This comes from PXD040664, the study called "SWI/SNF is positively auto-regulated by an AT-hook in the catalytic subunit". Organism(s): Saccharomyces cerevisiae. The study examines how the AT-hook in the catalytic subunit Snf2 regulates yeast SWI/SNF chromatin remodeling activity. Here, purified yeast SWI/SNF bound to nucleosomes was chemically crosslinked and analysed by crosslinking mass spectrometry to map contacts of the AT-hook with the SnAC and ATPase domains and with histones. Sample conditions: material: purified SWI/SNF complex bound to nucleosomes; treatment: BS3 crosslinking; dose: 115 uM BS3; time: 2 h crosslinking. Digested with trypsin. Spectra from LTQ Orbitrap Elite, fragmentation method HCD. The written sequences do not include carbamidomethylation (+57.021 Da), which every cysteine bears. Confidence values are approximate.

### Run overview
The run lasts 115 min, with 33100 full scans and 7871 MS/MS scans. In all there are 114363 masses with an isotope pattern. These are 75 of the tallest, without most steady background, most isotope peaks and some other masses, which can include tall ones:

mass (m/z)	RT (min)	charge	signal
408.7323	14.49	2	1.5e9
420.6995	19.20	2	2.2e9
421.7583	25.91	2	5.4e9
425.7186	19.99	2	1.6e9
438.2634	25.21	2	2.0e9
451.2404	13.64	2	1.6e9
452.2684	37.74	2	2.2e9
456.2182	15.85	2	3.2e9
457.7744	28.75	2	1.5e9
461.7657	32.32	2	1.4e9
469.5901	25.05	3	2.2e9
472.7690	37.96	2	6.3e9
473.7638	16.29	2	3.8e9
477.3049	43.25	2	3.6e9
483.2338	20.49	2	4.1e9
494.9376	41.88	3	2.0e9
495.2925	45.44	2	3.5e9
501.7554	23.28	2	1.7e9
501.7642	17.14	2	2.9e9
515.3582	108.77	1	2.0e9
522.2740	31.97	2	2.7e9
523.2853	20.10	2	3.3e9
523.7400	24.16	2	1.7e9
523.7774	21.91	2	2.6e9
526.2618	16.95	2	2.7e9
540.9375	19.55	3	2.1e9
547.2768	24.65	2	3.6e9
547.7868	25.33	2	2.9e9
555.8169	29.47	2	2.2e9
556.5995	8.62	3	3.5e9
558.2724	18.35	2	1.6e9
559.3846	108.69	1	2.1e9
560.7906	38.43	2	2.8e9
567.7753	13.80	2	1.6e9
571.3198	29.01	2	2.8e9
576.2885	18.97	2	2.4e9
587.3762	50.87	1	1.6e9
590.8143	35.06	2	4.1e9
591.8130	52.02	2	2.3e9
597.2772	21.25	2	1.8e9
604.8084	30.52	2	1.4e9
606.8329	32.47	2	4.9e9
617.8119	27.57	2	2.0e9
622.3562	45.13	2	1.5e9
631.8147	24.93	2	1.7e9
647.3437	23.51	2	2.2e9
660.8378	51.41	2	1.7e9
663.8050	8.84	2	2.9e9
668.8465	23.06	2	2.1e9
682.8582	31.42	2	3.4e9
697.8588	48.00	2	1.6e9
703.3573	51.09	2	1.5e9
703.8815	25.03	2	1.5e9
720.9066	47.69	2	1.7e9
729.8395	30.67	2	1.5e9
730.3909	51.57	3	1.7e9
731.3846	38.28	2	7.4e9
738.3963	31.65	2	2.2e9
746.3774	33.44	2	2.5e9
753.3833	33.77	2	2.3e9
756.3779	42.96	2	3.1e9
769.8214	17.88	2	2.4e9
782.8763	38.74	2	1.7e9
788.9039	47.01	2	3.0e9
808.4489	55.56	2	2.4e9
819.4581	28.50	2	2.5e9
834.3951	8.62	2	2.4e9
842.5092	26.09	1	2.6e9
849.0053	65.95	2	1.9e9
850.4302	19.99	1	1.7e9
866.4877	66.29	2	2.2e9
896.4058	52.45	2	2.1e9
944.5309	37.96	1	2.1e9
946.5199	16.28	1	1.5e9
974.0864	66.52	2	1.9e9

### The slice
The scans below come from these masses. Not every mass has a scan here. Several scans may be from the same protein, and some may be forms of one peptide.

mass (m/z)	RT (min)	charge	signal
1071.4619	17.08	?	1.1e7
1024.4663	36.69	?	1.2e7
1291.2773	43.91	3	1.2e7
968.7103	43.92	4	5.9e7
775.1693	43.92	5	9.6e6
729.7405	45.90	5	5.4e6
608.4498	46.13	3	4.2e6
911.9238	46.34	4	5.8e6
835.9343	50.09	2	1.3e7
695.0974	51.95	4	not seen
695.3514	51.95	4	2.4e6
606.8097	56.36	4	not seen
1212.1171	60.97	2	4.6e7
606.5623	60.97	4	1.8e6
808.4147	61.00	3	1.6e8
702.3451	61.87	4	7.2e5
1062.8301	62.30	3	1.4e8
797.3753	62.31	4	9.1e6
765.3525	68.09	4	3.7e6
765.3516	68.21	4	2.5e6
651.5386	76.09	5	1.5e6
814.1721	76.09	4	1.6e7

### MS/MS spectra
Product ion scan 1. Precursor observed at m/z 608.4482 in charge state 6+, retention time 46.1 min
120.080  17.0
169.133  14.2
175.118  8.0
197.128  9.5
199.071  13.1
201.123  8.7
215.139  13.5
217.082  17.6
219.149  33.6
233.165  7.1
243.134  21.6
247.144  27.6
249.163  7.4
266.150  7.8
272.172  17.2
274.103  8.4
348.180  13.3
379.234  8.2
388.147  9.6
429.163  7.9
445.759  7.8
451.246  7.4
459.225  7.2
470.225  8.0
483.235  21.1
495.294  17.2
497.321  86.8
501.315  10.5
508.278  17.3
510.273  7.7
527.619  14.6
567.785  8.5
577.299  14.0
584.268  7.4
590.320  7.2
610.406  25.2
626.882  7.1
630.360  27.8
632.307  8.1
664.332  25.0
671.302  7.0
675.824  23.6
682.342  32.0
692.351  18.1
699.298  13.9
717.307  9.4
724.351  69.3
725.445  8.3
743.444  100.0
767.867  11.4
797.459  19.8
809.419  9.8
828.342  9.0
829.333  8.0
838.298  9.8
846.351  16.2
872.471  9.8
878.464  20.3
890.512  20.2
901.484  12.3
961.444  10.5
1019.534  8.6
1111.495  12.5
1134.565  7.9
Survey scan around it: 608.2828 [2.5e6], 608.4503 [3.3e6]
Shortlist:
- LEGSENSEPPALESSPVTGDNSPSEDFM(+15.99)DIPKPR as its M+1 isotope 85%
Peak labels:
120.080  17.0 <Imm-F>
169.133  14.2 <int(PV-CO)>
175.118  8.0 <y1>
197.128  9.5 <int(PV)>
199.071  13.1 <int(SE-H2O)>
201.123  8.7 <int(VT)>
215.139  13.5 <a2>
217.082  17.6 <int(SE)>
219.149  33.6 <n/a>
233.165  7.1 <n/a>
243.134  21.6 <b2>
247.144  27.6 <n/a>
249.163  7.4 <y4 2+>
266.150  7.8 <int(PPA)>
272.172  17.2 <y2>
274.103  8.4 <int(EGS)>
348.180  13.3 <n/a>
379.234  8.2 <int(PPAL)>
388.147  9.6 <int(GSEN)>
429.163  7.9 <int(PSED)>
445.759  7.8 <n/a>
451.246  7.4 <n/a>
459.225  7.2 <n/a>
470.225  8.0 <int(PVTGD)>
483.235  21.1 <y12 3+>
495.294  17.2 <n/a>
497.321  86.8 <y4>
501.315  10.5 <n/a>
508.278  17.3 <int(PPALE)>
510.273  7.7 <y8 2+>
527.619  14.6 <n/a>
567.785  8.5 <y9 2+>
577.299  14.0 <n/a>
584.268  7.4 <int(PVTGDN)>
590.320  7.2 <n/a>
610.406  25.2 <y5>
626.882  7.1 <n/a>
630.360  27.8 <n/a>
632.307  8.1 <y10 2+>
664.332  25.0 <n/a>
671.302  7.0 <n/a>
675.824  23.6 <y11 2+>
682.342  32.0 <n/a>
692.351  18.1 <y12-CH4SO 2+>
699.298  13.9 <b7-H2O>
717.307  9.4 <b7>
724.351  69.3 <y12 2+>
725.445  8.3 <n/a>
743.444  100.0 <n/a>
767.867  11.4 <y13 2+>
797.459  19.8 <n/a>
809.419  9.8 <n/a>
828.342  9.0 <b8-H2O>
829.333  8.0 <n/a>
838.298  9.8 <n/a>
846.351  16.2 <b8>
872.471  9.8 <y7>
878.464  20.3 <n/a>
890.512  20.2 <n/a>
901.484  12.3 <n/a>
961.444  10.5 <y17 2+>
1019.534  8.6 <y8>
1111.495  12.5 <b11>
1134.565  7.9 <y9>

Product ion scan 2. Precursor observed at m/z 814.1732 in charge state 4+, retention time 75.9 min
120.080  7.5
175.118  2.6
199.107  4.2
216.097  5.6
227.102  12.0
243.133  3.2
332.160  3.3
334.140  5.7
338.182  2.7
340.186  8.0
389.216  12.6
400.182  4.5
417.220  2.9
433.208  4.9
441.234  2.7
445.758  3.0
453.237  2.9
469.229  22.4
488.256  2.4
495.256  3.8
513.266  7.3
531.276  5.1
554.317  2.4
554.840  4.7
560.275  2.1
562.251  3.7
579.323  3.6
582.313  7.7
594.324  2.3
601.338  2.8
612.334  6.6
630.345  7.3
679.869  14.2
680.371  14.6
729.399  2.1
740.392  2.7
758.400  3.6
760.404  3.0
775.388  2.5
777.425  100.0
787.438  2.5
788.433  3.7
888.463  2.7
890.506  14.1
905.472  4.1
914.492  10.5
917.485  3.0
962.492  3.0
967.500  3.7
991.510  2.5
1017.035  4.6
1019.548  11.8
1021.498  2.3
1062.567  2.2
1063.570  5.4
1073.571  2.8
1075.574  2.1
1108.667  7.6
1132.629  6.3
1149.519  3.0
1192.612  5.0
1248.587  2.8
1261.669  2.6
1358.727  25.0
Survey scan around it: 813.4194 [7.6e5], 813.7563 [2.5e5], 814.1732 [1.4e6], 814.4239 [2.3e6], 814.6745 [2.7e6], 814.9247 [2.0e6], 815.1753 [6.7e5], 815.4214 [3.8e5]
Shortlist:
- SQTTLVQFGLNEETFTVPELEIPTQIYR 99%
Peak labels:
120.080  7.5 <Imm-F>
175.118  2.6 <y1>
199.107  4.2 <int(PT)>
216.097  5.6 <b2>
227.102  12.0 <int(PE)>
243.133  3.2 <int(EL)>
332.160  3.3 <n/a>
334.140  5.7 <n/a>
338.182  2.7 <y2>
340.186  8.0 <int(PEL)>
389.216  12.6 <y6 2+>
400.182  4.5 <b4-H2O>
417.220  2.9 <n/a>
433.208  4.9 <n/a>
441.234  2.7 <int(EIPT)>
445.758  3.0 <y7 2+>
453.237  2.9 <n/a>
469.229  22.4 <int(PELE)>
488.256  2.4 <n/a>
495.256  3.8 <n/a>
513.266  7.3 <b5-H2O>
531.276  5.1 <b5>
554.317  2.4 <n/a>
554.840  4.7 <n/a>
560.275  2.1 <n/a>
562.251  3.7 <n/a>
579.323  3.6 <y4>
582.313  7.7 <int(PELEI)>
594.324  2.3 <n/a>
601.338  2.8 <n/a>
612.334  6.6 <b6-H2O>
630.345  7.3 <b6>
679.869  14.2 <y11 2+>
680.371  14.6 <y5>
729.399  2.1 <y12 2+>
740.392  2.7 <b7-H2O>
758.400  3.6 <b7>
760.404  3.0 <y6-NH3>
775.388  2.5 <n/a>
777.425  100.0 <y6>
787.438  2.5 <n/a>
788.433  3.7 <n/a>
888.463  2.7 <n/a>
890.506  14.1 <y7>
905.472  4.1 <b8>
914.492  10.5 <n/a>
917.485  3.0 <n/a>
962.492  3.0 <b9>
967.500  3.7 <n/a>
991.510  2.5 <n/a>
1017.035  4.6 <n/a>
1019.548  11.8 <y8>
1021.498  2.3 <n/a>
1062.567  2.2 <n/a>
1063.570  5.4 <n/a>
1073.571  2.8 <n/a>
1075.574  2.1 <b10>
1108.667  7.6 <n/a>
1132.629  6.3 <y9>
1149.519  3.0 <n/a>
1192.612  5.0 <n/a>
1248.587  2.8 <n/a>
1261.669  2.6 <y10>
1358.727  25.0 <y11>

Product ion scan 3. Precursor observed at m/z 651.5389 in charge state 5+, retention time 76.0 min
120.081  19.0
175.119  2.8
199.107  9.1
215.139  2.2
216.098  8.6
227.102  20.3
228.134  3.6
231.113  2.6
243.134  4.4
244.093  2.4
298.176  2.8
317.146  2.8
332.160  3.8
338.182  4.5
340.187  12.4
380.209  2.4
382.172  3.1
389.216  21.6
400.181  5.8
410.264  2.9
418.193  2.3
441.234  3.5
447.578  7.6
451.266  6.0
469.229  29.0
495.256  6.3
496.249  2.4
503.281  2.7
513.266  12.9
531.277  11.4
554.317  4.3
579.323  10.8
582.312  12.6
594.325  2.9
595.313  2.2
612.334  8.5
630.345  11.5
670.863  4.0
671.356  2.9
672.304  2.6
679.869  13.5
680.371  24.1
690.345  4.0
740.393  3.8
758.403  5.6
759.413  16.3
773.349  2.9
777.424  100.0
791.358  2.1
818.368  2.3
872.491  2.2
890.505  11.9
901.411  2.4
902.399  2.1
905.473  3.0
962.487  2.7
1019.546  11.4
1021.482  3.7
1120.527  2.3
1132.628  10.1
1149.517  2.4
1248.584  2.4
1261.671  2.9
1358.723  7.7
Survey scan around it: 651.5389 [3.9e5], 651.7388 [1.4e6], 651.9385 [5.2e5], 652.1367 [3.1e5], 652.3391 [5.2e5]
Same neutral mass as scan 2, at another charge and at about the same time. The peaks in common include scan 2's y6, y6 2+, y7, y8, y9, y10, y11 and y11 2+.
Shortlist:
- SQTTLVQFGLNEETFTVPELEIPTQIYR 99%
Peak labels:
120.081  19.0 <Imm-F>
175.119  2.8 <y1>
199.107  9.1 <int(PT)>
215.139  2.2 <int(TL)>
216.098  8.6 <b2>
227.102  20.3 <int(PE)>
228.134  3.6 <int(VQ)>
231.113  2.6 <n/a>
243.134  4.4 <int(EL)>
244.093  2.4 <int(NE)>
298.176  2.8 <int(TVP)>
317.146  2.8 <b3>
332.160  3.8 <n/a>
338.182  4.5 <y2>
340.187  12.4 <int(PEL)>
380.209  2.4 <y6-H2O 2+>
382.172  3.1 <n/a>
389.216  21.6 <y6 2+>
400.181  5.8 <b4-H2O>
410.264  2.9 <n/a>
418.193  2.3 <b4>
441.234  3.5 <int(EIPT)>
447.578  7.6 <n/a>
451.266  6.0 <y3>
469.229  29.0 <int(PELE)>
495.256  6.3 <n/a>
496.249  2.4 <n/a>
503.281  2.7 <a5>
513.266  12.9 <b5-H2O>
531.277  11.4 <b5>
554.317  4.3 <n/a>
579.323  10.8 <y4>
582.312  12.6 <int(PELEI)>
594.325  2.9 <n/a>
595.313  2.2 <n/a>
612.334  8.5 <b6-H2O>
630.345  11.5 <b6>
670.863  4.0 <y11-H2O 2+>
671.356  2.9 <y11-NH3 2+>
672.304  2.6 <n/a>
679.869  13.5 <y11 2+>
680.371  24.1 <y5>
690.345  4.0 <n/a>
740.393  3.8 <b7-H2O>
758.403  5.6 <b7>
759.413  16.3 <y6-H2O>
773.349  2.9 <n/a>
777.424  100.0 <y6>
791.358  2.1 <n/a>
818.368  2.3 <n/a>
872.491  2.2 <y7-H2O>
890.505  11.9 <y7>
901.411  2.4 <n/a>
902.399  2.1 <n/a>
905.473  3.0 <b8>
962.487  2.7 <b9>
1019.546  11.4 <y8>
1021.482  3.7 <n/a>
1120.527  2.3 <n/a>
1132.628  10.1 <y9>
1149.517  2.4 <n/a>
1248.584  2.4 <n/a>
1261.671  2.9 <y10>
1358.723  7.7 <y11>

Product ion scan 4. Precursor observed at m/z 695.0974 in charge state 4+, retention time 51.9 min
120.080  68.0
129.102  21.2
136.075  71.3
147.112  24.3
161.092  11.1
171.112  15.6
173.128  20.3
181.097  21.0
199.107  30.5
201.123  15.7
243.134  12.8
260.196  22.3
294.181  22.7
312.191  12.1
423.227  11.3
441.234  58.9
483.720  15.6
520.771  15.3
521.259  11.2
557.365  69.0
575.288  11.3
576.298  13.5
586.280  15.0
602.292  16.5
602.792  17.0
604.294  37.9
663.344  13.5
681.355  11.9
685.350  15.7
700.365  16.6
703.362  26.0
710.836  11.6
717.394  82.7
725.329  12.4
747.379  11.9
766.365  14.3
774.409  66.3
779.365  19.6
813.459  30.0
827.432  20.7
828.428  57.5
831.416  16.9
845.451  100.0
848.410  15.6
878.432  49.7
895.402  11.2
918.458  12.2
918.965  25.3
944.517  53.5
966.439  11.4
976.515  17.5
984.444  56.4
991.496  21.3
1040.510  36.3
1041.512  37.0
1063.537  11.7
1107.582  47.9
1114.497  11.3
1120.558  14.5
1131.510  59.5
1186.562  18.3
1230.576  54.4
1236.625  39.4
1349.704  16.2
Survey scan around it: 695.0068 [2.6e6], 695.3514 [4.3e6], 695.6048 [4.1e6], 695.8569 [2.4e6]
Shortlist:
- SKFM(+15.99)TNSTAFVPTIEYVQCPTVIK 90%
Peak labels:
120.080  68.0 <Imm-F>
129.102  21.2 <y1-H2O>
136.075  71.3 <Imm-Y>
147.112  24.3 <y1>
161.092  11.1 <n/a>
171.112  15.6 <n/a>
173.128  20.3 <int(TV-CO)>
181.097  21.0 <n/a>
199.107  30.5 <b2-NH3>
201.123  15.7 <int(TV)>
243.134  12.8 <int(IE)>
260.196  22.3 <y2>
294.181  22.7 <int(PTI-H2O)>
312.191  12.1 <int(PTI)>
423.227  11.3 <y7 2+>
441.234  58.9 <int(PTIE)>
483.720  15.6 <b9-H2O 2+>
520.771  15.3 <n/a>
521.259  11.2 <n/a>
557.365  69.0 <y5>
575.288  11.3 <n/a>
576.298  13.5 <n/a>
586.280  15.0 <n/a>
602.292  16.5 <n/a>
602.792  17.0 <n/a>
604.294  37.9 <int(PTIEY)>
663.344  13.5 <n/a>
681.355  11.9 <n/a>
685.350  15.7 <n/a>
700.365  16.6 <y6-NH3>
703.362  26.0 <int(PTIEYV)>
710.836  11.6 <n/a>
717.394  82.7 <y6>
725.329  12.4 <b6>
747.379  11.9 <n/a>
766.365  14.3 <n/a>
774.409  66.3 <y13 2+>
779.365  19.6 <n/a>
813.459  30.0 <n/a>
827.432  20.7 <y7-H2O>
828.428  57.5 <y7-NH3>
831.416  16.9 <n/a>
845.451  100.0 <y7>
848.410  15.6 <n/a>
878.432  49.7 <n/a>
895.402  11.2 <b8-H2O>
918.458  12.2 <n/a>
918.965  25.3 <n/a>
944.517  53.5 <y8>
966.439  11.4 <b9-H2O>
976.515  17.5 <n/a>
984.444  56.4 <b9>
991.496  21.3 <n/a>
1040.510  36.3 <n/a>
1041.512  37.0 <n/a>
1063.537  11.7 <n/a>
1107.582  47.9 <y9>
1114.497  11.3 <b10-NH3>
1120.558  14.5 <n/a>
1131.510  59.5 <b10>
1186.562  18.3 <n/a>
1230.576  54.4 <b11>
1236.625  39.4 <y10>
1349.704  16.2 <y11>

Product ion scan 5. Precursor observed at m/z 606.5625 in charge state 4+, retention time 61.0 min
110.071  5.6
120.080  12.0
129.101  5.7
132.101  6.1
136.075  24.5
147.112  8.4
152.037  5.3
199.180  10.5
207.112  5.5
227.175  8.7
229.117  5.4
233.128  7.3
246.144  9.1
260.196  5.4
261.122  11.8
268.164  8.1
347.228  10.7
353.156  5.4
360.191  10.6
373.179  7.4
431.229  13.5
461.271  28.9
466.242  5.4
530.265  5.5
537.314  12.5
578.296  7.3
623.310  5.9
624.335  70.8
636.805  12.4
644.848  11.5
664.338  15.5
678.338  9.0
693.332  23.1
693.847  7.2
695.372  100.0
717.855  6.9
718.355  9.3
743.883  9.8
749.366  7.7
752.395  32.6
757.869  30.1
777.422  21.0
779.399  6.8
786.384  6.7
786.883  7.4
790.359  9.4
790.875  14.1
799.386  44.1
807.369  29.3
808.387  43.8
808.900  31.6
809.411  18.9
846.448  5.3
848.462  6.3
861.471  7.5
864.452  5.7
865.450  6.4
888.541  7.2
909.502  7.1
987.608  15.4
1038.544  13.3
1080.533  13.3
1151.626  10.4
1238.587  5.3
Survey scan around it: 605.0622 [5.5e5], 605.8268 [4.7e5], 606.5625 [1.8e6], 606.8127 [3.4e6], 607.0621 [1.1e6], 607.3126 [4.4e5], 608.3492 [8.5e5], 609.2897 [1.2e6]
Shortlist:
- YPVAFDNINTHIETLAYNSLK 95%
Peak labels:
110.071  5.6 <Imm-H>
120.080  12.0 <Imm-F>
129.101  5.7 <y1-H2O>
132.101  6.1 <n/a>
136.075  24.5 <Imm-Y>
147.112  8.4 <y1>
152.037  5.3 <n/a>
199.180  10.5 <n/a>
207.112  5.5 <n/a>
227.175  8.7 <n/a>
229.117  5.4 <n/a>
233.128  7.3 <a2>
246.144  9.1 <n/a>
260.196  5.4 <y2>
261.122  11.8 <b2>
268.164  8.1 <int(PVA)>
347.228  10.7 <y3>
353.156  5.4 <int(NTH)>
360.191  10.6 <b3>
373.179  7.4 <n/a>
431.229  13.5 <b4>
461.271  28.9 <y4>
466.242  5.4 <int(INTH)>
530.265  5.5 <n/a>
537.314  12.5 <n/a>
578.296  7.3 <b5>
623.310  5.9 <n/a>
624.335  70.8 <y5>
636.805  12.4 <b11 2+>
644.848  11.5 <y11 2+>
664.338  15.5 <n/a>
678.338  9.0 <y6-NH3>
693.332  23.1 <b6>
693.847  7.2 <n/a>
695.372  100.0 <y6>
717.855  6.9 <n/a>
718.355  9.3 <n/a>
743.883  9.8 <y13-NH3 2+>
749.366  7.7 <n/a>
752.395  32.6 <y13 2+>
757.869  30.1 <b13 2+>
777.422  21.0 <n/a>
779.399  6.8 <n/a>
786.384  6.7 <n/a>
786.883  7.4 <n/a>
790.359  9.4 <n/a>
790.875  14.1 <n/a>
799.386  44.1 <b14-H2O 2+>
807.369  29.3 <b7>
808.387  43.8 <b14 2+>
808.900  31.6 <n/a>
809.411  18.9 <n/a>
846.448  5.3 <n/a>
848.462  6.3 <n/a>
861.471  7.5 <n/a>
864.452  5.7 <n/a>
865.450  6.4 <n/a>
888.541  7.2 <n/a>
909.502  7.1 <y8>
987.608  15.4 <n/a>
1038.544  13.3 <y9>
1080.533  13.3 <n/a>
1151.626  10.4 <y10>
1238.587  5.3 <n/a>

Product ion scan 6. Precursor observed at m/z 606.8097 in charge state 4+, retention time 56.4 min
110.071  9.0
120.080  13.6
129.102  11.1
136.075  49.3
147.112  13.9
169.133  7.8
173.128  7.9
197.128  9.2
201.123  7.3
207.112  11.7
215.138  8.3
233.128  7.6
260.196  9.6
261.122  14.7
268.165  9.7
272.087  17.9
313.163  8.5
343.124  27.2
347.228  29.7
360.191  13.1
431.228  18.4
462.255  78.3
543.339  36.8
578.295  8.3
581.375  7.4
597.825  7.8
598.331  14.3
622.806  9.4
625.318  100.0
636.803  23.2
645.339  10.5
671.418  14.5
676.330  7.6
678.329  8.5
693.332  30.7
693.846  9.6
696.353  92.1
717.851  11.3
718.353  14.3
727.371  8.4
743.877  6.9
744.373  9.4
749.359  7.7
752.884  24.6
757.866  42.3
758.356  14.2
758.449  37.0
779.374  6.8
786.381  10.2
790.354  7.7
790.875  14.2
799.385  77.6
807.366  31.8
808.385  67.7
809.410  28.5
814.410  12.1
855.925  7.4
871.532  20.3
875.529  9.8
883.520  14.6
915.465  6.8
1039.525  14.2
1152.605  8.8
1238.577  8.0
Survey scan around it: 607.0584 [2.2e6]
Against scan 5, this peptide measures about 0.99 Da heavier. The peaks in common include that scan's b5, b7, b11 2+, b13 2+, b14 2+, y1, y2 and y3. Shifted by that mass: that scan's y4 to 462.255, y5 to 625.318, y6 to 696.353, y9 to 1039.525, y10 to 1152.605.
Shortlist:
- YPVAFDNINTHIETLAYN(+0.98)SLK 98%
Peak labels:
110.071  9.0 <Imm-H>
120.080  13.6 <Imm-F>
129.102  11.1 <y1-H2O>
136.075  49.3 <Imm-Y>
147.112  13.9 <y1>
169.133  7.8 <int(PV-CO)>
173.128  7.9 <int(SL-CO)>
197.128  9.2 <int(PV)>
201.123  7.3 <int(SL)>
207.112  11.7 <n/a>
215.138  8.3 <int(TL)>
233.128  7.6 <a2>
260.196  9.6 <y2>
261.122  14.7 <b2>
268.165  9.7 <int(PVA)>
272.087  17.9 <n/a>
313.163  8.5 <y5 2+>
343.124  27.2 <n/a>
347.228  29.7 <y3>
360.191  13.1 <b3>
431.228  18.4 <b4>
462.255  78.3 <y4>
543.339  36.8 <n/a>
578.295  8.3 <b5>
581.375  7.4 <n/a>
597.825  7.8 <n/a>
598.331  14.3 <n/a>
622.806  9.4 <n/a>
625.318  100.0 <y5>
636.803  23.2 <b11 2+>
645.339  10.5 <y11 2+>
671.418  14.5 <n/a>
676.330  7.6 <n/a>
678.329  8.5 <n/a>
693.332  30.7 <n/a>
693.846  9.6 <n/a>
696.353  92.1 <y6>
717.851  11.3 <n/a>
718.353  14.3 <n/a>
727.371  8.4 <n/a>
743.877  6.9 <y13-H2O 2+>
744.373  9.4 <y13-NH3 2+>
749.359  7.7 <b13-NH3 2+>
752.884  24.6 <y13 2+>
757.866  42.3 <b13 2+>
758.356  14.2 <n/a>
758.449  37.0 <n/a>
779.374  6.8 <a7>
786.381  10.2 <n/a>
790.354  7.7 <n/a>
790.875  14.2 <n/a>
799.385  77.6 <b14-H2O 2+>
807.366  31.8 <b7>
808.385  67.7 <b14 2+>
809.410  28.5 <n/a>
814.410  12.1 <n/a>
855.925  7.4 <b15-H2O 2+>
871.532  20.3 <n/a>
875.529  9.8 <n/a>
883.520  14.6 <n/a>
915.465  6.8 <n/a>
1039.525  14.2 <y9>
1152.605  8.8 <y10>
1238.577  8.0 <n/a>

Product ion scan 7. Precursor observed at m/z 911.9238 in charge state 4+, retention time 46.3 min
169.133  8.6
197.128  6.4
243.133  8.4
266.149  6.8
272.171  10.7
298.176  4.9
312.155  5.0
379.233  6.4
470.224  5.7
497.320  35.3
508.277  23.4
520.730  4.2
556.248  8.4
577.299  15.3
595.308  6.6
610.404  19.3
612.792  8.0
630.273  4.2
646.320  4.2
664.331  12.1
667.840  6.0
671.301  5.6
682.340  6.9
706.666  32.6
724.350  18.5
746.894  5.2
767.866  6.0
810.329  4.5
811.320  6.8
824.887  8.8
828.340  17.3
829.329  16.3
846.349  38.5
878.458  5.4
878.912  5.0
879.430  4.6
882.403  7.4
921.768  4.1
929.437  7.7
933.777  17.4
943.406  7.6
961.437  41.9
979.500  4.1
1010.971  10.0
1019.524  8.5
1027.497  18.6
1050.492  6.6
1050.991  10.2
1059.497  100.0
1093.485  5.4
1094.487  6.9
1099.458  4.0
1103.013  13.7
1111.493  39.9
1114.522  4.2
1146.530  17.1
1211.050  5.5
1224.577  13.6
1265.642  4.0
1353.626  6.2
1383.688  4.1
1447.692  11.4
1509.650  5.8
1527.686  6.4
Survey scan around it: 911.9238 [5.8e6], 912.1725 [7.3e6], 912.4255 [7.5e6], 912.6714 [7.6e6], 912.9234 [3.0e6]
Shortlist:
- LEGSENSEPPALESSPVTGDNSPSEDFM(+15.99)DIPKPR 99%
Peak labels:
169.133  8.6 <int(PV-CO)>
197.128  6.4 <int(PV)>
243.133  8.4 <b2>
266.149  6.8 <int(PPA)>
272.171  10.7 <y2>
298.176  4.9 <int(PVT)>
312.155  5.0 <n/a>
379.233  6.4 <int(PPAL)>
470.224  5.7 <int(PVTGD)>
497.320  35.3 <y4>
508.277  23.4 <int(PPALE)>
520.730  4.2 <n/a>
556.248  8.4 <n/a>
577.299  15.3 <n/a>
595.308  6.6 <int(PPALES)>
610.404  19.3 <y5>
612.792  8.0 <n/a>
630.273  4.2 <b6>
646.320  4.2 <n/a>
664.331  12.1 <n/a>
667.840  6.0 <n/a>
671.301  5.6 <n/a>
682.340  6.9 <n/a>
706.666  32.6 <y19 3+>
724.350  18.5 <y12 2+>
746.894  5.2 <n/a>
767.866  6.0 <y13 2+>
810.329  4.5 <n/a>
811.320  6.8 <n/a>
824.887  8.8 <y14 2+>
828.340  17.3 <b8-H2O>
829.329  16.3 <b8-NH3>
846.349  38.5 <b8>
878.458  5.4 <n/a>
878.912  5.0 <n/a>
879.430  4.6 <n/a>
882.403  7.4 <y15 2+>
921.768  4.1 <n/a>
929.437  7.7 <y17-CH4SO 2+>
933.777  17.4 <y26 3+>
943.406  7.6 <b9>
961.437  41.9 <y17 2+>
979.500  4.1 <n/a>
1010.971  10.0 <y18 2+>
1019.524  8.5 <n/a>
1027.497  18.6 <y19-CH4SO 2+>
1050.492  6.6 <y19-H2O 2+>
1050.991  10.2 <y19-NH3 2+>
1059.497  100.0 <y19 2+>
1093.485  5.4 <b11-H2O>
1094.487  6.9 <b11-H2O 13C>
1099.458  4.0 <n/a>
1103.013  13.7 <y20 2+>
1111.493  39.9 <b11>
1114.522  4.2 <n/a>
1146.530  17.1 <y21 2+>
1211.050  5.5 <y22 2+>
1224.577  13.6 <b12>
1265.642  4.0 <n/a>
1353.626  6.2 <b13>
1383.688  4.1 <y12-CH4SO>
1447.692  11.4 <y12>
1509.650  5.8 <n/a>
1527.686  6.4 <b15>

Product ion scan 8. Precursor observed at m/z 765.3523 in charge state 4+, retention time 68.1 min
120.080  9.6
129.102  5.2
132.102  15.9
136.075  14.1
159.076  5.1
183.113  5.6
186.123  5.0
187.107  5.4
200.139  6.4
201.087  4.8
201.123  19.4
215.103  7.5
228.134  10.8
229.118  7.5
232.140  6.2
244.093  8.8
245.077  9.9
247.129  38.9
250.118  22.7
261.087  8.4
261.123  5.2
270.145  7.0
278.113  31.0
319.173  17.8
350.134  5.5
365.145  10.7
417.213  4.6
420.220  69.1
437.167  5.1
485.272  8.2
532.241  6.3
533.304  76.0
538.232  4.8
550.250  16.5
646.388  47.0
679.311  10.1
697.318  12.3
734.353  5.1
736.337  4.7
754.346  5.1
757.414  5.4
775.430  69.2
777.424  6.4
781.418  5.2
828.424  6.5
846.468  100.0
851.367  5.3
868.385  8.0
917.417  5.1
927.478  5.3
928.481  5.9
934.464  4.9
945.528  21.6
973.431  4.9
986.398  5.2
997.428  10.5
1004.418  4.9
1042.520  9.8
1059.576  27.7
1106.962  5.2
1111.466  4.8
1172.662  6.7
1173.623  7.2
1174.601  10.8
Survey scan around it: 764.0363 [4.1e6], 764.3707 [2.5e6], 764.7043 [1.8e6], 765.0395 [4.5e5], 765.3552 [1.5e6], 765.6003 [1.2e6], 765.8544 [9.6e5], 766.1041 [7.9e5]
Shortlist:
- LSSFDFGNENEDEDEGTLNVAEIITSGR 99%
Peak labels:
120.080  9.6 <Imm-F>
129.102  5.2 <n/a>
132.102  15.9 <n/a>
136.075  14.1 <n/a>
159.076  5.1 <int(GT)>
183.113  5.6 <b2-H2O>
186.123  5.0 <n/a>
187.107  5.4 <n/a>
200.139  6.4 <int(LN-CO)>
201.087  4.8 <int(AE)>
201.123  19.4 <b2>
215.103  7.5 <n/a>
228.134  10.8 <int(LN)>
229.118  7.5 <n/a>
232.140  6.2 <y2>
244.093  8.8 <int(NE)>
245.077  9.9 <int(ED)>
247.129  38.9 <n/a>
250.118  22.7 <n/a>
261.087  8.4 <n/a>
261.123  5.2 <n/a>
270.145  7.0 <b3-H2O>
278.113  31.0 <n/a>
319.173  17.8 <y3>
350.134  5.5 <int(SFD)>
365.145  10.7 <n/a>
417.213  4.6 <b4-H2O>
420.220  69.1 <y4>
437.167  5.1 <int(SSFD)>
485.272  8.2 <n/a>
532.241  6.3 <b5-H2O>
533.304  76.0 <y5>
538.232  4.8 <n/a>
550.250  16.5 <b5>
646.388  47.0 <y6>
679.311  10.1 <b6-H2O>
697.318  12.3 <b6>
734.353  5.1 <n/a>
736.337  4.7 <b7-H2O>
754.346  5.1 <b7>
757.414  5.4 <y7-H2O>
775.430  69.2 <y7>
777.424  6.4 <n/a>
781.418  5.2 <n/a>
828.424  6.5 <n/a>
846.468  100.0 <y8>
851.367  5.3 <n/a>
868.385  8.0 <b8>
917.417  5.1 <n/a>
927.478  5.3 <n/a>
928.481  5.9 <n/a>
934.464  4.9 <n/a>
945.528  21.6 <y9>
973.431  4.9 <n/a>
986.398  5.2 <n/a>
997.428  10.5 <b9>
1004.418  4.9 <n/a>
1042.520  9.8 <n/a>
1059.576  27.7 <y10>
1106.962  5.2 <n/a>
1111.466  4.8 <b10>
1172.662  6.7 <y11>
1173.623  7.2 <n/a>
1174.601  10.8 <n/a>

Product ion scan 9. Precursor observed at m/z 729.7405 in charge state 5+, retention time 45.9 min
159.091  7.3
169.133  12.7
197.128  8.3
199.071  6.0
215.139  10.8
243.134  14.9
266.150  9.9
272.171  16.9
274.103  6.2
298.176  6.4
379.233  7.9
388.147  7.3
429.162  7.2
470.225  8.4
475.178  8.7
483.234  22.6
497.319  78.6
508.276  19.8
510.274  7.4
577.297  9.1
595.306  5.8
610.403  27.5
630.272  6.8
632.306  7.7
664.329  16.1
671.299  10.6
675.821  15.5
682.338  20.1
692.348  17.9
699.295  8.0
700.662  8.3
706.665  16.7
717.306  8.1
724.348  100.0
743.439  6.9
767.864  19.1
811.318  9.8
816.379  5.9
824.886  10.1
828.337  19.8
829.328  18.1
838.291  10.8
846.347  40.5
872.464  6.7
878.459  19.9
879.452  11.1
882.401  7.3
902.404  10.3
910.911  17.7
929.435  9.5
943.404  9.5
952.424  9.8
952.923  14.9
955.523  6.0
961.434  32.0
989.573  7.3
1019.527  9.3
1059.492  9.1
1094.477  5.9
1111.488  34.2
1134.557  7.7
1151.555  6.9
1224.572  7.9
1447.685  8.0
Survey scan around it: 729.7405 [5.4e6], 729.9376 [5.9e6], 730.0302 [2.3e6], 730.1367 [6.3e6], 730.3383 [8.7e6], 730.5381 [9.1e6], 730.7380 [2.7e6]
Same neutral mass as scan 7, in a different charge state and at about the same time. The peaks in common include that scan's y12, y12 2+, y13 2+, y14 2+, y15 2+, y17 2+, y19 2+ and y19 3+.
Shortlist:
- LEGSENSEPPALESSPVTGDNSPSEDFM(+15.99)DIPKPR 99%
Peak labels:
159.091  7.3 <n/a>
169.133  12.7 <int(PV-CO)>
197.128  8.3 <int(PV)>
199.071  6.0 <n/a>
215.139  10.8 <a2>
243.134  14.9 <b2>
266.150  9.9 <int(PPA)>
272.171  16.9 <y2>
274.103  6.2 <int(EGS)>
298.176  6.4 <int(PVT)>
379.233  7.9 <int(PPAL)>
388.147  7.3 <int(GSEN)>
429.162  7.2 <int(PSED)>
470.225  8.4 <int(PVTGD)>
475.178  8.7 <n/a>
483.234  22.6 <y12 3+>
497.319  78.6 <y4>
508.276  19.8 <int(PPALE)>
510.274  7.4 <y8 2+>
577.297  9.1 <n/a>
595.306  5.8 <int(PPALES)>
610.403  27.5 <y5>
630.272  6.8 <b6>
632.306  7.7 <y10 2+>
664.329  16.1 <n/a>
671.299  10.6 <n/a>
675.821  15.5 <y11 2+>
682.338  20.1 <n/a>
692.348  17.9 <y12-CH4SO 2+>
699.295  8.0 <b7-H2O>
700.662  8.3 <n/a>
706.665  16.7 <y19 3+>
717.306  8.1 <b7>
724.348  100.0 <y12 2+>
743.439  6.9 <n/a>
767.864  19.1 <y13 2+>
811.318  9.8 <n/a>
816.379  5.9 <y14-NH3 2+>
824.886  10.1 <y14 2+>
828.337  19.8 <b8-H2O>
829.328  18.1 <b8-NH3>
838.291  10.8 <n/a>
846.347  40.5 <b8>
872.464  6.7 <y7>
878.459  19.9 <n/a>
879.452  11.1 <n/a>
882.401  7.3 <y15 2+>
902.404  10.3 <y16-NH3 2+>
910.911  17.7 <y16 2+>
929.435  9.5 <y17-CH4SO 2+>
943.404  9.5 <b9>
952.424  9.8 <y17-H2O 2+>
952.923  14.9 <y17-NH3 2+>
955.523  6.0 <n/a>
961.434  32.0 <y17 2+>
989.573  7.3 <n/a>
1019.527  9.3 <y8>
1059.492  9.1 <y19 2+>
1094.477  5.9 <n/a>
1111.488  34.2 <b11>
1134.557  7.7 <y9>
1151.555  6.9 <n/a>
1224.572  7.9 <b12>
1447.685  8.0 <y12>

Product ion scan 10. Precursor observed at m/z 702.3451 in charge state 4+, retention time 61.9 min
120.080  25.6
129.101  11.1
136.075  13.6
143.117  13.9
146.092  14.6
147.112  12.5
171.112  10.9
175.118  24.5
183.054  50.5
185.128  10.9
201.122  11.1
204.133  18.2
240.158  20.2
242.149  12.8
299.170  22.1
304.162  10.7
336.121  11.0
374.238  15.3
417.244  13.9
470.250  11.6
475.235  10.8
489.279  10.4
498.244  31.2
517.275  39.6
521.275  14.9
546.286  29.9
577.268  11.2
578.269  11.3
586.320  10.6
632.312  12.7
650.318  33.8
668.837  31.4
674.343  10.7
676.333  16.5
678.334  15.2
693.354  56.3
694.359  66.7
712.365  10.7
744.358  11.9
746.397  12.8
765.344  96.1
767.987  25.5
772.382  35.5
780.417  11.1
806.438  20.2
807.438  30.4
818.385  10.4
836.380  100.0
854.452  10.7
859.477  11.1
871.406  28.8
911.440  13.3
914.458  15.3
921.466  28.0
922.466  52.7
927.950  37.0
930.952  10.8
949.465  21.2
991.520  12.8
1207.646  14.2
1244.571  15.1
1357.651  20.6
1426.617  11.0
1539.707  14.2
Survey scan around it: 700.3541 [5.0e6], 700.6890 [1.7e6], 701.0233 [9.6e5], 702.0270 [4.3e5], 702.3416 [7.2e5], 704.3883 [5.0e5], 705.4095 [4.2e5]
Shortlist:
- GLEWM(+15.99)VSLYNNHLNGILADEM(+15.99)GLGK 90%
Peak labels:
120.080  25.6 <n/a>
129.101  11.1 <y1-H2O>
136.075  13.6 <Imm-Y>
143.117  13.9 <a2>
146.092  14.6 <n/a>
147.112  12.5 <y1>
171.112  10.9 <b2>
175.118  24.5 <n/a>
183.054  50.5 <n/a>
185.128  10.9 <n/a>
201.122  11.1 <n/a>
204.133  18.2 <y2>
240.158  20.2 <n/a>
242.149  12.8 <n/a>
299.170  22.1 <n/a>
304.162  10.7 <n/a>
336.121  11.0 <n/a>
374.238  15.3 <y4>
417.244  13.9 <n/a>
470.250  11.6 <n/a>
475.235  10.8 <y9 2+>
489.279  10.4 <n/a>
498.244  31.2 <n/a>
517.275  39.6 <n/a>
521.275  14.9 <y5>
546.286  29.9 <n/a>
577.268  11.2 <n/a>
578.269  11.3 <n/a>
586.320  10.6 <y6-CH4SO>
632.312  12.7 <y6-H2O>
650.318  33.8 <y6>
668.837  31.4 <n/a>
674.343  10.7 <n/a>
676.333  16.5 <n/a>
678.334  15.2 <n/a>
693.354  56.3 <n/a>
694.359  66.7 <n/a>
712.365  10.7 <n/a>
744.358  11.9 <n/a>
746.397  12.8 <n/a>
765.344  96.1 <y7>
767.987  25.5 <n/a>
772.382  35.5 <y8-CH4SO>
780.417  11.1 <n/a>
806.438  20.2 <n/a>
807.438  30.4 <n/a>
818.385  10.4 <n/a>
836.380  100.0 <y8>
854.452  10.7 <n/a>
859.477  11.1 <n/a>
871.406  28.8 <n/a>
911.440  13.3 <n/a>
914.458  15.3 <n/a>
921.466  28.0 <n/a>
922.466  52.7 <n/a>
927.950  37.0 <n/a>
930.952  10.8 <n/a>
949.465  21.2 <y9>
991.520  12.8 <n/a>
1207.646  14.2 <n/a>
1244.571  15.1 <n/a>
1357.651  20.6 <n/a>
1426.617  11.0 <n/a>
1539.707  14.2 <n/a>

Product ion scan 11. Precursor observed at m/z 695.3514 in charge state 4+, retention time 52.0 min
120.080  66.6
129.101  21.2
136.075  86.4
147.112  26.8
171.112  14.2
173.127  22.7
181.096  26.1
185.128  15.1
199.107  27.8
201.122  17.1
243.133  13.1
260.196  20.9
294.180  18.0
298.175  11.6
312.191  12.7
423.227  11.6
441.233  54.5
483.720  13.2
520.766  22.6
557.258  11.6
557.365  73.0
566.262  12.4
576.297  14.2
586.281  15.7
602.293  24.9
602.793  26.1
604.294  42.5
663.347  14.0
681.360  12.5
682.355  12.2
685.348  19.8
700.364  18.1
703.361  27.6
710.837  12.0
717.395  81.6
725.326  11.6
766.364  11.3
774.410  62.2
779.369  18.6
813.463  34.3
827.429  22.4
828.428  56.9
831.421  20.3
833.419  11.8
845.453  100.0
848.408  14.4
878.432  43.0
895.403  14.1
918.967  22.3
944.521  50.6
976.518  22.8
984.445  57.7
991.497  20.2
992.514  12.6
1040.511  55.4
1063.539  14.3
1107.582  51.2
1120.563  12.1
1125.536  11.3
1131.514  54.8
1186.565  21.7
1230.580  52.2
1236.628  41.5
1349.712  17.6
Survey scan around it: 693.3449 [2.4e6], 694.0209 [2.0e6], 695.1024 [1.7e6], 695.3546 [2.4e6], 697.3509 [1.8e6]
Shortlist:
- SKFM(+15.99)TNSTAFVPTIEYVQCPTVIK as its M+1 isotope 99%
Peak labels:
120.080  66.6 <Imm-F>
129.101  21.2 <y1-H2O>
136.075  86.4 <Imm-Y>
147.112  26.8 <y1>
171.112  14.2 <n/a>
173.127  22.7 <int(TV-CO)>
181.096  26.1 <n/a>
185.128  15.1 <n/a>
199.107  27.8 <b2-NH3>
201.122  17.1 <int(TV)>
243.133  13.1 <int(IE)>
260.196  20.9 <y2>
294.180  18.0 <int(PTI-H2O)>
298.175  11.6 <int(VPT)>
312.191  12.7 <int(PTI)>
423.227  11.6 <y7 2+>
441.233  54.5 <int(PTIE)>
483.720  13.2 <b9-H2O 2+>
520.766  22.6 <n/a>
557.258  11.6 <b10-H2O 2+>
557.365  73.0 <y5>
566.262  12.4 <b10 2+>
576.297  14.2 <n/a>
586.281  15.7 <n/a>
602.293  24.9 <n/a>
602.793  26.1 <n/a>
604.294  42.5 <int(PTIEY)>
663.347  14.0 <n/a>
681.360  12.5 <n/a>
682.355  12.2 <n/a>
685.348  19.8 <n/a>
700.364  18.1 <y6-NH3>
703.361  27.6 <int(PTIEYV)>
710.837  12.0 <n/a>
717.395  81.6 <y6>
725.326  11.6 <b6>
766.364  11.3 <n/a>
774.410  62.2 <y13 2+>
779.369  18.6 <n/a>
813.463  34.3 <n/a>
827.429  22.4 <n/a>
828.428  56.9 <y7-NH3>
831.421  20.3 <n/a>
833.419  11.8 <n/a>
845.453  100.0 <y7>
848.408  14.4 <n/a>
878.432  43.0 <n/a>
895.403  14.1 <b8-H2O>
918.967  22.3 <n/a>
944.521  50.6 <y8>
976.518  22.8 <n/a>
984.445  57.7 <b9>
991.497  20.2 <n/a>
992.514  12.6 <n/a>
1040.511  55.4 <n/a>
1063.539  14.3 <n/a>
1107.582  51.2 <y9>
1120.563  12.1 <n/a>
1125.536  11.3 <n/a>
1131.514  54.8 <b10>
1186.565  21.7 <n/a>
1230.580  52.2 <b11>
1236.628  41.5 <y10>
1349.712  17.6 <y11>

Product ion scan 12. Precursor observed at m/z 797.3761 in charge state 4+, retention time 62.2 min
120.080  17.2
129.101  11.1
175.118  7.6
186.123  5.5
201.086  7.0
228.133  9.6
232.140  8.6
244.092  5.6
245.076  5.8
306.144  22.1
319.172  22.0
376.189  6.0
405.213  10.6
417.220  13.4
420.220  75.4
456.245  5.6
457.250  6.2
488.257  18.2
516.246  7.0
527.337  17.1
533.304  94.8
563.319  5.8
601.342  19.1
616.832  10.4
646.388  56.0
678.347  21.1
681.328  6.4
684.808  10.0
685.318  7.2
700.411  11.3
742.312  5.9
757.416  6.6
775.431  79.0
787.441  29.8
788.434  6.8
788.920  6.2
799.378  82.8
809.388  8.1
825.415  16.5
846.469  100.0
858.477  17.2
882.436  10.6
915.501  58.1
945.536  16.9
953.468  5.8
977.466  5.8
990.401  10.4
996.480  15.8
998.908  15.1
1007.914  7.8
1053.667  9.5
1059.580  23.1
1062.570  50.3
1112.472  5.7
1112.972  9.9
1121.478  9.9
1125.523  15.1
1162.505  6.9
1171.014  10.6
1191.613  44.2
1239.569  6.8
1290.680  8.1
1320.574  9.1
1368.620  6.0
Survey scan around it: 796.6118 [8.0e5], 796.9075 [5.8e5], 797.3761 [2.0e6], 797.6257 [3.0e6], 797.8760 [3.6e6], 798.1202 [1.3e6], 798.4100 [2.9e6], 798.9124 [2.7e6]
Compared with scan 8, this peptide measures about 128.10 Da heavier. Recurring here: that scan's y3, y4, y5, y6, y7, y8, y9 and y10. Shifted by that mass: that scan's b5 to 678.347 (b6 here), b6 to 825.415 (b7 here), b7 to 882.436 (b8 here), b8 to 996.480 (b9 here), b9 to 1125.523 (b10 here).
Shortlist:
- KLSSFDFGNENEDEDEGTLNVAEIITSGR 99%
Peak labels:
120.080  17.2 <Imm-F>
129.101  11.1 <n/a>
175.118  7.6 <y1>
186.123  5.5 <n/a>
201.086  7.0 <int(AE)>
228.133  9.6 <int(LN)>
232.140  8.6 <y2>
244.092  5.6 <int(NE)>
245.076  5.8 <int(ED)>
306.144  22.1 <n/a>
319.172  22.0 <y3>
376.189  6.0 <n/a>
405.213  10.6 <n/a>
417.220  13.4 <n/a>
420.220  75.4 <y4>
456.245  5.6 <n/a>
457.250  6.2 <n/a>
488.257  18.2 <n/a>
516.246  7.0 <n/a>
527.337  17.1 <n/a>
533.304  94.8 <y5>
563.319  5.8 <b5>
601.342  19.1 <n/a>
616.832  10.4 <n/a>
646.388  56.0 <y6>
678.347  21.1 <b6>
681.328  6.4 <n/a>
684.808  10.0 <b12 2+>
685.318  7.2 <n/a>
700.411  11.3 <n/a>
742.312  5.9 <n/a>
757.416  6.6 <y7-H2O>
775.431  79.0 <y7>
787.441  29.8 <n/a>
788.434  6.8 <n/a>
788.920  6.2 <n/a>
799.378  82.8 <n/a>
809.388  8.1 <n/a>
825.415  16.5 <b7>
846.469  100.0 <y8>
858.477  17.2 <n/a>
882.436  10.6 <b8>
915.501  58.1 <n/a>
945.536  16.9 <y9>
953.468  5.8 <n/a>
977.466  5.8 <n/a>
990.401  10.4 <n/a>
996.480  15.8 <b9>
998.908  15.1 <b18-H2O 2+>
1007.914  7.8 <b18 2+>
1053.667  9.5 <n/a>
1059.580  23.1 <y10>
1062.570  50.3 <n/a>
1112.472  5.7 <b20-H2O 2+>
1112.972  9.9 <b20-NH3 2+>
1121.478  9.9 <b20 2+>
1125.523  15.1 <b10>
1162.505  6.9 <b21-NH3 2+>
1171.014  10.6 <b21 2+>
1191.613  44.2 <n/a>
1239.569  6.8 <b11>
1290.680  8.1 <n/a>
1320.574  9.1 <n/a>
1368.620  6.0 <n/a>

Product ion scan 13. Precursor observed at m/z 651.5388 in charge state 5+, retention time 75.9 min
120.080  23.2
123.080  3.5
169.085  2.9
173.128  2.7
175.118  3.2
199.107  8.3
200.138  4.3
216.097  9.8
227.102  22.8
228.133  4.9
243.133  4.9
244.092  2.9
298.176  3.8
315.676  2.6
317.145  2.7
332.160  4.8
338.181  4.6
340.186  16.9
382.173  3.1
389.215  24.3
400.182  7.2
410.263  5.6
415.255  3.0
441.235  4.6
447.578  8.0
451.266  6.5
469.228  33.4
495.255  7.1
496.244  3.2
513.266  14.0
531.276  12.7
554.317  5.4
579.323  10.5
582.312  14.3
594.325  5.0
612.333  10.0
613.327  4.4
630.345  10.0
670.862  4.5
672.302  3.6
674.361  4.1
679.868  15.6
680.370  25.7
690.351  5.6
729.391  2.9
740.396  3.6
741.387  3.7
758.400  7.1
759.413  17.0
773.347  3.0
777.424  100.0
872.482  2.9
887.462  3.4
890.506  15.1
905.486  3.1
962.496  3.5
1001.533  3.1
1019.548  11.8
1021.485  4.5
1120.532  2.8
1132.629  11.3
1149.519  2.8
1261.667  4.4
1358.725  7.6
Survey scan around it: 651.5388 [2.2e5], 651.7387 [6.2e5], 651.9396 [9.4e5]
The same precursor as scan 3 and at about the same time. Shared peaks include scan 3's y6, y6 2+, y7, y8, y9, y10, y11 and y11 2+.
Shortlist:
- SQTTLVQFGLNEETFTVPELEIPTQIYR 99%
Peak labels:
120.080  23.2 <Imm-F>
123.080  3.5 <n/a>
169.085  2.9 <n/a>
173.128  2.7 <n/a>
175.118  3.2 <y1>
199.107  8.3 <int(PT)>
200.138  4.3 <int(VQ-CO)>
216.097  9.8 <b2>
227.102  22.8 <int(PE)>
228.133  4.9 <int(VQ)>
243.133  4.9 <int(EL)>
244.092  2.9 <int(NE)>
298.176  3.8 <int(TVP)>
315.676  2.6 <n/a>
317.145  2.7 <b3>
332.160  4.8 <n/a>
338.181  4.6 <y2>
340.186  16.9 <int(PEL)>
382.173  3.1 <n/a>
389.215  24.3 <y6 2+>
400.182  7.2 <b4-H2O>
410.263  5.6 <n/a>
415.255  3.0 <int(TTLV)>
441.235  4.6 <int(EIPT)>
447.578  8.0 <n/a>
451.266  6.5 <y3>
469.228  33.4 <int(PELE)>
495.255  7.1 <n/a>
496.244  3.2 <n/a>
513.266  14.0 <b5-H2O>
531.276  12.7 <b5>
554.317  5.4 <n/a>
579.323  10.5 <y4>
582.312  14.3 <int(PELEI)>
594.325  5.0 <n/a>
612.333  10.0 <b6-H2O>
613.327  4.4 <n/a>
630.345  10.0 <b6>
670.862  4.5 <y11-H2O 2+>
672.302  3.6 <n/a>
674.361  4.1 <n/a>
679.868  15.6 <y11 2+>
680.370  25.7 <y5>
690.351  5.6 <n/a>
729.391  2.9 <n/a>
740.396  3.6 <b7-H2O>
741.387  3.7 <n/a>
758.400  7.1 <b7>
759.413  17.0 <y6-H2O>
773.347  3.0 <n/a>
777.424  100.0 <y6>
872.482  2.9 <n/a>
887.462  3.4 <b8-H2O>
890.506  15.1 <y7>
905.486  3.1 <n/a>
962.496  3.5 <b9>
1001.533  3.1 <y8-H2O>
1019.548  11.8 <y8>
1021.485  4.5 <n/a>
1120.532  2.8 <n/a>
1132.629  11.3 <y9>
1149.519  2.8 <n/a>
1261.667  4.4 <y10>
1358.725  7.6 <y11>

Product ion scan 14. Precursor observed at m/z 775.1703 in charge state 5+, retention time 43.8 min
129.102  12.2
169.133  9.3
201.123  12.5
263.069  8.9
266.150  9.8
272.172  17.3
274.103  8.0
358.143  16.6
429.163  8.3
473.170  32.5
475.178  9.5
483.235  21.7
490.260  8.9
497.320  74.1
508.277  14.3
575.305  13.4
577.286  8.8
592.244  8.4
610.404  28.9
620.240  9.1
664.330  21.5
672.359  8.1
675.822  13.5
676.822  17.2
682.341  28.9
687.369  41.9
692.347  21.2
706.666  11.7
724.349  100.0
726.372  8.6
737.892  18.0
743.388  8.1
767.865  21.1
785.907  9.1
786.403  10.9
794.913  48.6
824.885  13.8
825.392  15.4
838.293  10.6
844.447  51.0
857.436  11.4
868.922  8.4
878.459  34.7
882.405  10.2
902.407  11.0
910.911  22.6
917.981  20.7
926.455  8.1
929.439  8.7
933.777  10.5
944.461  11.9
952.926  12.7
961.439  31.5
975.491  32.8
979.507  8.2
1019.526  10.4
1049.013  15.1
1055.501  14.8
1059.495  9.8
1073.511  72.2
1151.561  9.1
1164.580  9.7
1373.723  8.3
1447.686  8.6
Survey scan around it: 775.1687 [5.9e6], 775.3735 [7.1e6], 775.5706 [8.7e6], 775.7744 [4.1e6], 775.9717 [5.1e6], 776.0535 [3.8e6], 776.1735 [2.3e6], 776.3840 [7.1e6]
Relative to scan 9, the neutral mass is about 227.15 Da heavier. Recurring here: that scan's y12 3+, y13 2+, y14 2+, y15 2+, y16 2+, y17 2+, y19 2+ and y19 3+. Moved by the same mass: that scan's b6 to 857.436 (b8 here), b7 to 944.461 (b9 here), b8 to 1073.511 (b10 here).
Shortlist:
- VKLEGSENSEPPALESSPVTGDNSPSEDFM(+15.99)DIPKPR 99%
Peak labels:
129.102  12.2 <n/a>
169.133  9.3 <n/a>
201.123  12.5 <int(VT)>
263.069  8.9 <int(M(+15.99)D)>
266.150  9.8 <int(PPA)>
272.172  17.3 <y2>
274.103  8.0 <int(EGS)>
358.143  16.6 <n/a>
429.163  8.3 <int(PSED)>
473.170  32.5 <n/a>
475.178  9.5 <n/a>
483.235  21.7 <y12 3+>
490.260  8.9 <n/a>
497.320  74.1 <y4>
508.277  14.3 <int(PPALE)>
575.305  13.4 <n/a>
577.286  8.8 <n/a>
592.244  8.4 <n/a>
610.404  28.9 <y5>
620.240  9.1 <n/a>
664.330  21.5 <n/a>
672.359  8.1 <n/a>
675.822  13.5 <y11 2+>
676.822  17.2 <n/a>
682.341  28.9 <n/a>
687.369  41.9 <n/a>
692.347  21.2 <y12-CH4SO 2+>
706.666  11.7 <y19 3+>
724.349  100.0 <y12 2+>
726.372  8.6 <b14 2+>
737.892  18.0 <n/a>
743.388  8.1 <b7>
767.865  21.1 <y13 2+>
785.907  9.1 <n/a>
786.403  10.9 <n/a>
794.913  48.6 <n/a>
824.885  13.8 <y14 2+>
825.392  15.4 <y14 2+ 13C>
838.293  10.6 <n/a>
844.447  51.0 <n/a>
857.436  11.4 <b8>
868.922  8.4 <b17-H2O 2+>
878.459  34.7 <n/a>
882.405  10.2 <y15 2+>
902.407  11.0 <n/a>
910.911  22.6 <y16 2+>
917.981  20.7 <n/a>
926.455  8.1 <b18 2+>
929.439  8.7 <y17-CH4SO 2+>
933.777  10.5 <y26 3+>
944.461  11.9 <b9>
952.926  12.7 <y17-NH3 2+>
961.439  31.5 <y17 2+>
975.491  32.8 <n/a>
979.507  8.2 <n/a>
1019.526  10.4 <y8>
1049.013  15.1 <n/a>
1055.501  14.8 <b10-H2O>
1059.495  9.8 <y19 2+>
1073.511  72.2 <b10>
1151.561  9.1 <n/a>
1164.580  9.7 <n/a>
1373.723  8.3 <n/a>
1447.686  8.6 <y12>

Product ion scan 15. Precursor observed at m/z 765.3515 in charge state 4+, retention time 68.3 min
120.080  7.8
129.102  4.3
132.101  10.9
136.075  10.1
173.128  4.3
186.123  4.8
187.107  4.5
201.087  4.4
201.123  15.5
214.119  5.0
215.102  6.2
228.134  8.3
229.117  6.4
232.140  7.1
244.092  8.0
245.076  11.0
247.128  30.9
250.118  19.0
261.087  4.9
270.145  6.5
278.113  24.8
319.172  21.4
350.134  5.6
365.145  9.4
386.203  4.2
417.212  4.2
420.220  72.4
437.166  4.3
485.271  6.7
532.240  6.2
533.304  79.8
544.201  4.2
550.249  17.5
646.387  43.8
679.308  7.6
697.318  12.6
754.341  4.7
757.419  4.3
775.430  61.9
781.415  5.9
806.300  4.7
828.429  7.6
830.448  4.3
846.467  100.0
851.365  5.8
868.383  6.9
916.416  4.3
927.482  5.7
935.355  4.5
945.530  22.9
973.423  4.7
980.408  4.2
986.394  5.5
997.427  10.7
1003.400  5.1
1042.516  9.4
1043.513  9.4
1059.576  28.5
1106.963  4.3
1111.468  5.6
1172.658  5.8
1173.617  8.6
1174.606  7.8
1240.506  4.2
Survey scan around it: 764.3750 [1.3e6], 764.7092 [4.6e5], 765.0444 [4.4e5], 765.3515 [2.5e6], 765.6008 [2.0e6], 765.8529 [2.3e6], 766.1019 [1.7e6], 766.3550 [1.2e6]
Same precursor as scan 8 and at about the same time. Recurring here: that scan's y4, y5, y6, y7, y8, y9, y10 and y11.
Shortlist:
- LSSFDFGNENEDEDEGTLNVAEIITSGR 99%
Peak labels:
120.080  7.8 <Imm-F>
129.102  4.3 <n/a>
132.101  10.9 <n/a>
136.075  10.1 <n/a>
173.128  4.3 <a2>
186.123  4.8 <int(NV-CO)>
187.107  4.5 <n/a>
201.087  4.4 <int(AE)>
201.123  15.5 <b2>
214.119  5.0 <int(NV)>
215.102  6.2 <n/a>
228.134  8.3 <int(LN)>
229.117  6.4 <n/a>
232.140  7.1 <y2>
244.092  8.0 <int(NE)>
245.076  11.0 <int(ED)>
247.128  30.9 <n/a>
250.118  19.0 <n/a>
261.087  4.9 <n/a>
270.145  6.5 <b3-H2O>
278.113  24.8 <n/a>
319.172  21.4 <y3>
350.134  5.6 <int(SFD)>
365.145  9.4 <n/a>
386.203  4.2 <int(GTLN)>
417.212  4.2 <b4-H2O>
420.220  72.4 <y4>
437.166  4.3 <int(SSFD)>
485.271  6.7 <n/a>
532.240  6.2 <b5-H2O>
533.304  79.8 <y5>
544.201  4.2 <n/a>
550.249  17.5 <b5>
646.387  43.8 <y6>
679.308  7.6 <b6-H2O>
697.318  12.6 <b6>
754.341  4.7 <b7>
757.419  4.3 <y7-H2O>
775.430  61.9 <y7>
781.415  5.9 <n/a>
806.300  4.7 <n/a>
828.429  7.6 <n/a>
830.448  4.3 <n/a>
846.467  100.0 <y8>
851.365  5.8 <n/a>
868.383  6.9 <b8>
916.416  4.3 <n/a>
927.482  5.7 <n/a>
935.355  4.5 <n/a>
945.530  22.9 <y9>
973.423  4.7 <n/a>
980.408  4.2 <b9-NH3>
986.394  5.5 <n/a>
997.427  10.7 <b9>
1003.400  5.1 <n/a>
1042.516  9.4 <n/a>
1043.513  9.4 <n/a>
1059.576  28.5 <y10>
1106.963  4.3 <n/a>
1111.468  5.6 <b10>
1172.658  5.8 <y11>
1173.617  8.6 <n/a>
1174.606  7.8 <n/a>
1240.506  4.2 <b11>

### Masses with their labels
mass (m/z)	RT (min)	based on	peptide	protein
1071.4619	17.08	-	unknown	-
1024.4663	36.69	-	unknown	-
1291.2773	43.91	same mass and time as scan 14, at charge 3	VKLEGSENSEPPALESSPVTGDNSPSEDFM(+15.99)DIPKPR	SNF2
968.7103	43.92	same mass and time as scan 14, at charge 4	VKLEGSENSEPPALESSPVTGDNSPSEDFM(+15.99)DIPKPR	SNF2
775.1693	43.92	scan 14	VKLEGSENSEPPALESSPVTGDNSPSEDFM(+15.99)DIPKPR	SNF2
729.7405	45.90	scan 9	LEGSENSEPPALESSPVTGDNSPSEDFM(+15.99)DIPKPR	SNF2
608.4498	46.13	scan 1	LEGSENSEPPALESSPVTGDNSPSEDFM(+15.99)DIPKPR as its M+1 isotope	SNF2
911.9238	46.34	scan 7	LEGSENSEPPALESSPVTGDNSPSEDFM(+15.99)DIPKPR	SNF2
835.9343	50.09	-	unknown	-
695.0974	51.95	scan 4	SKFM(+15.99)TNSTAFVPTIEYVQCPTVIK	ARP9
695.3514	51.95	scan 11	SKFM(+15.99)TNSTAFVPTIEYVQCPTVIK as its M+1 isotope	ARP9
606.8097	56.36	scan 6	YPVAFDNINTHIETLAYN(+0.98)SLK	SNF2
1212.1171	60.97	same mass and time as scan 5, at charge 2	YPVAFDNINTHIETLAYNSLK	SNF2
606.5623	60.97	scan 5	YPVAFDNINTHIETLAYNSLK	SNF2
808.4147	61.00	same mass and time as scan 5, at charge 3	YPVAFDNINTHIETLAYNSLK	SNF2
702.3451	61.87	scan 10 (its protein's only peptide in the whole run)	GLEWM(+15.99)VSLYNNHLNGILADEM(+15.99)GLGK	STH1 (rests on one peptide)
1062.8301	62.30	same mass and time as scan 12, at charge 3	KLSSFDFGNENEDEDEGTLNVAEIITSGR	ARP9
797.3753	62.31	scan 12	KLSSFDFGNENEDEDEGTLNVAEIITSGR	ARP9
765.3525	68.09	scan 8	LSSFDFGNENEDEDEGTLNVAEIITSGR	ARP9
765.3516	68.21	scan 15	LSSFDFGNENEDEDEGTLNVAEIITSGR	ARP9
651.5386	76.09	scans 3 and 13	SQTTLVQFGLNEETFTVPELEIPTQIYR	ARP9
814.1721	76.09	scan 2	SQTTLVQFGLNEETFTVPELEIPTQIYR	ARP9

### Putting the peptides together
- Scans 1, 5, 6, 7, 9 and 14: 3 peptides of Transcription regulatory protein SNF2 (SNF2, P22082). These scans cover residues 1455-1490 and 1594-1614 of its 1703 residues.
- Scans 2, 3, 4, 8, 11, 12, 13 and 15: 4 peptides of Actin-like protein ARP9 (ARP9, Q05123). These scans cover residues 16-43, 228-256 and 385-408 of its 467 residues.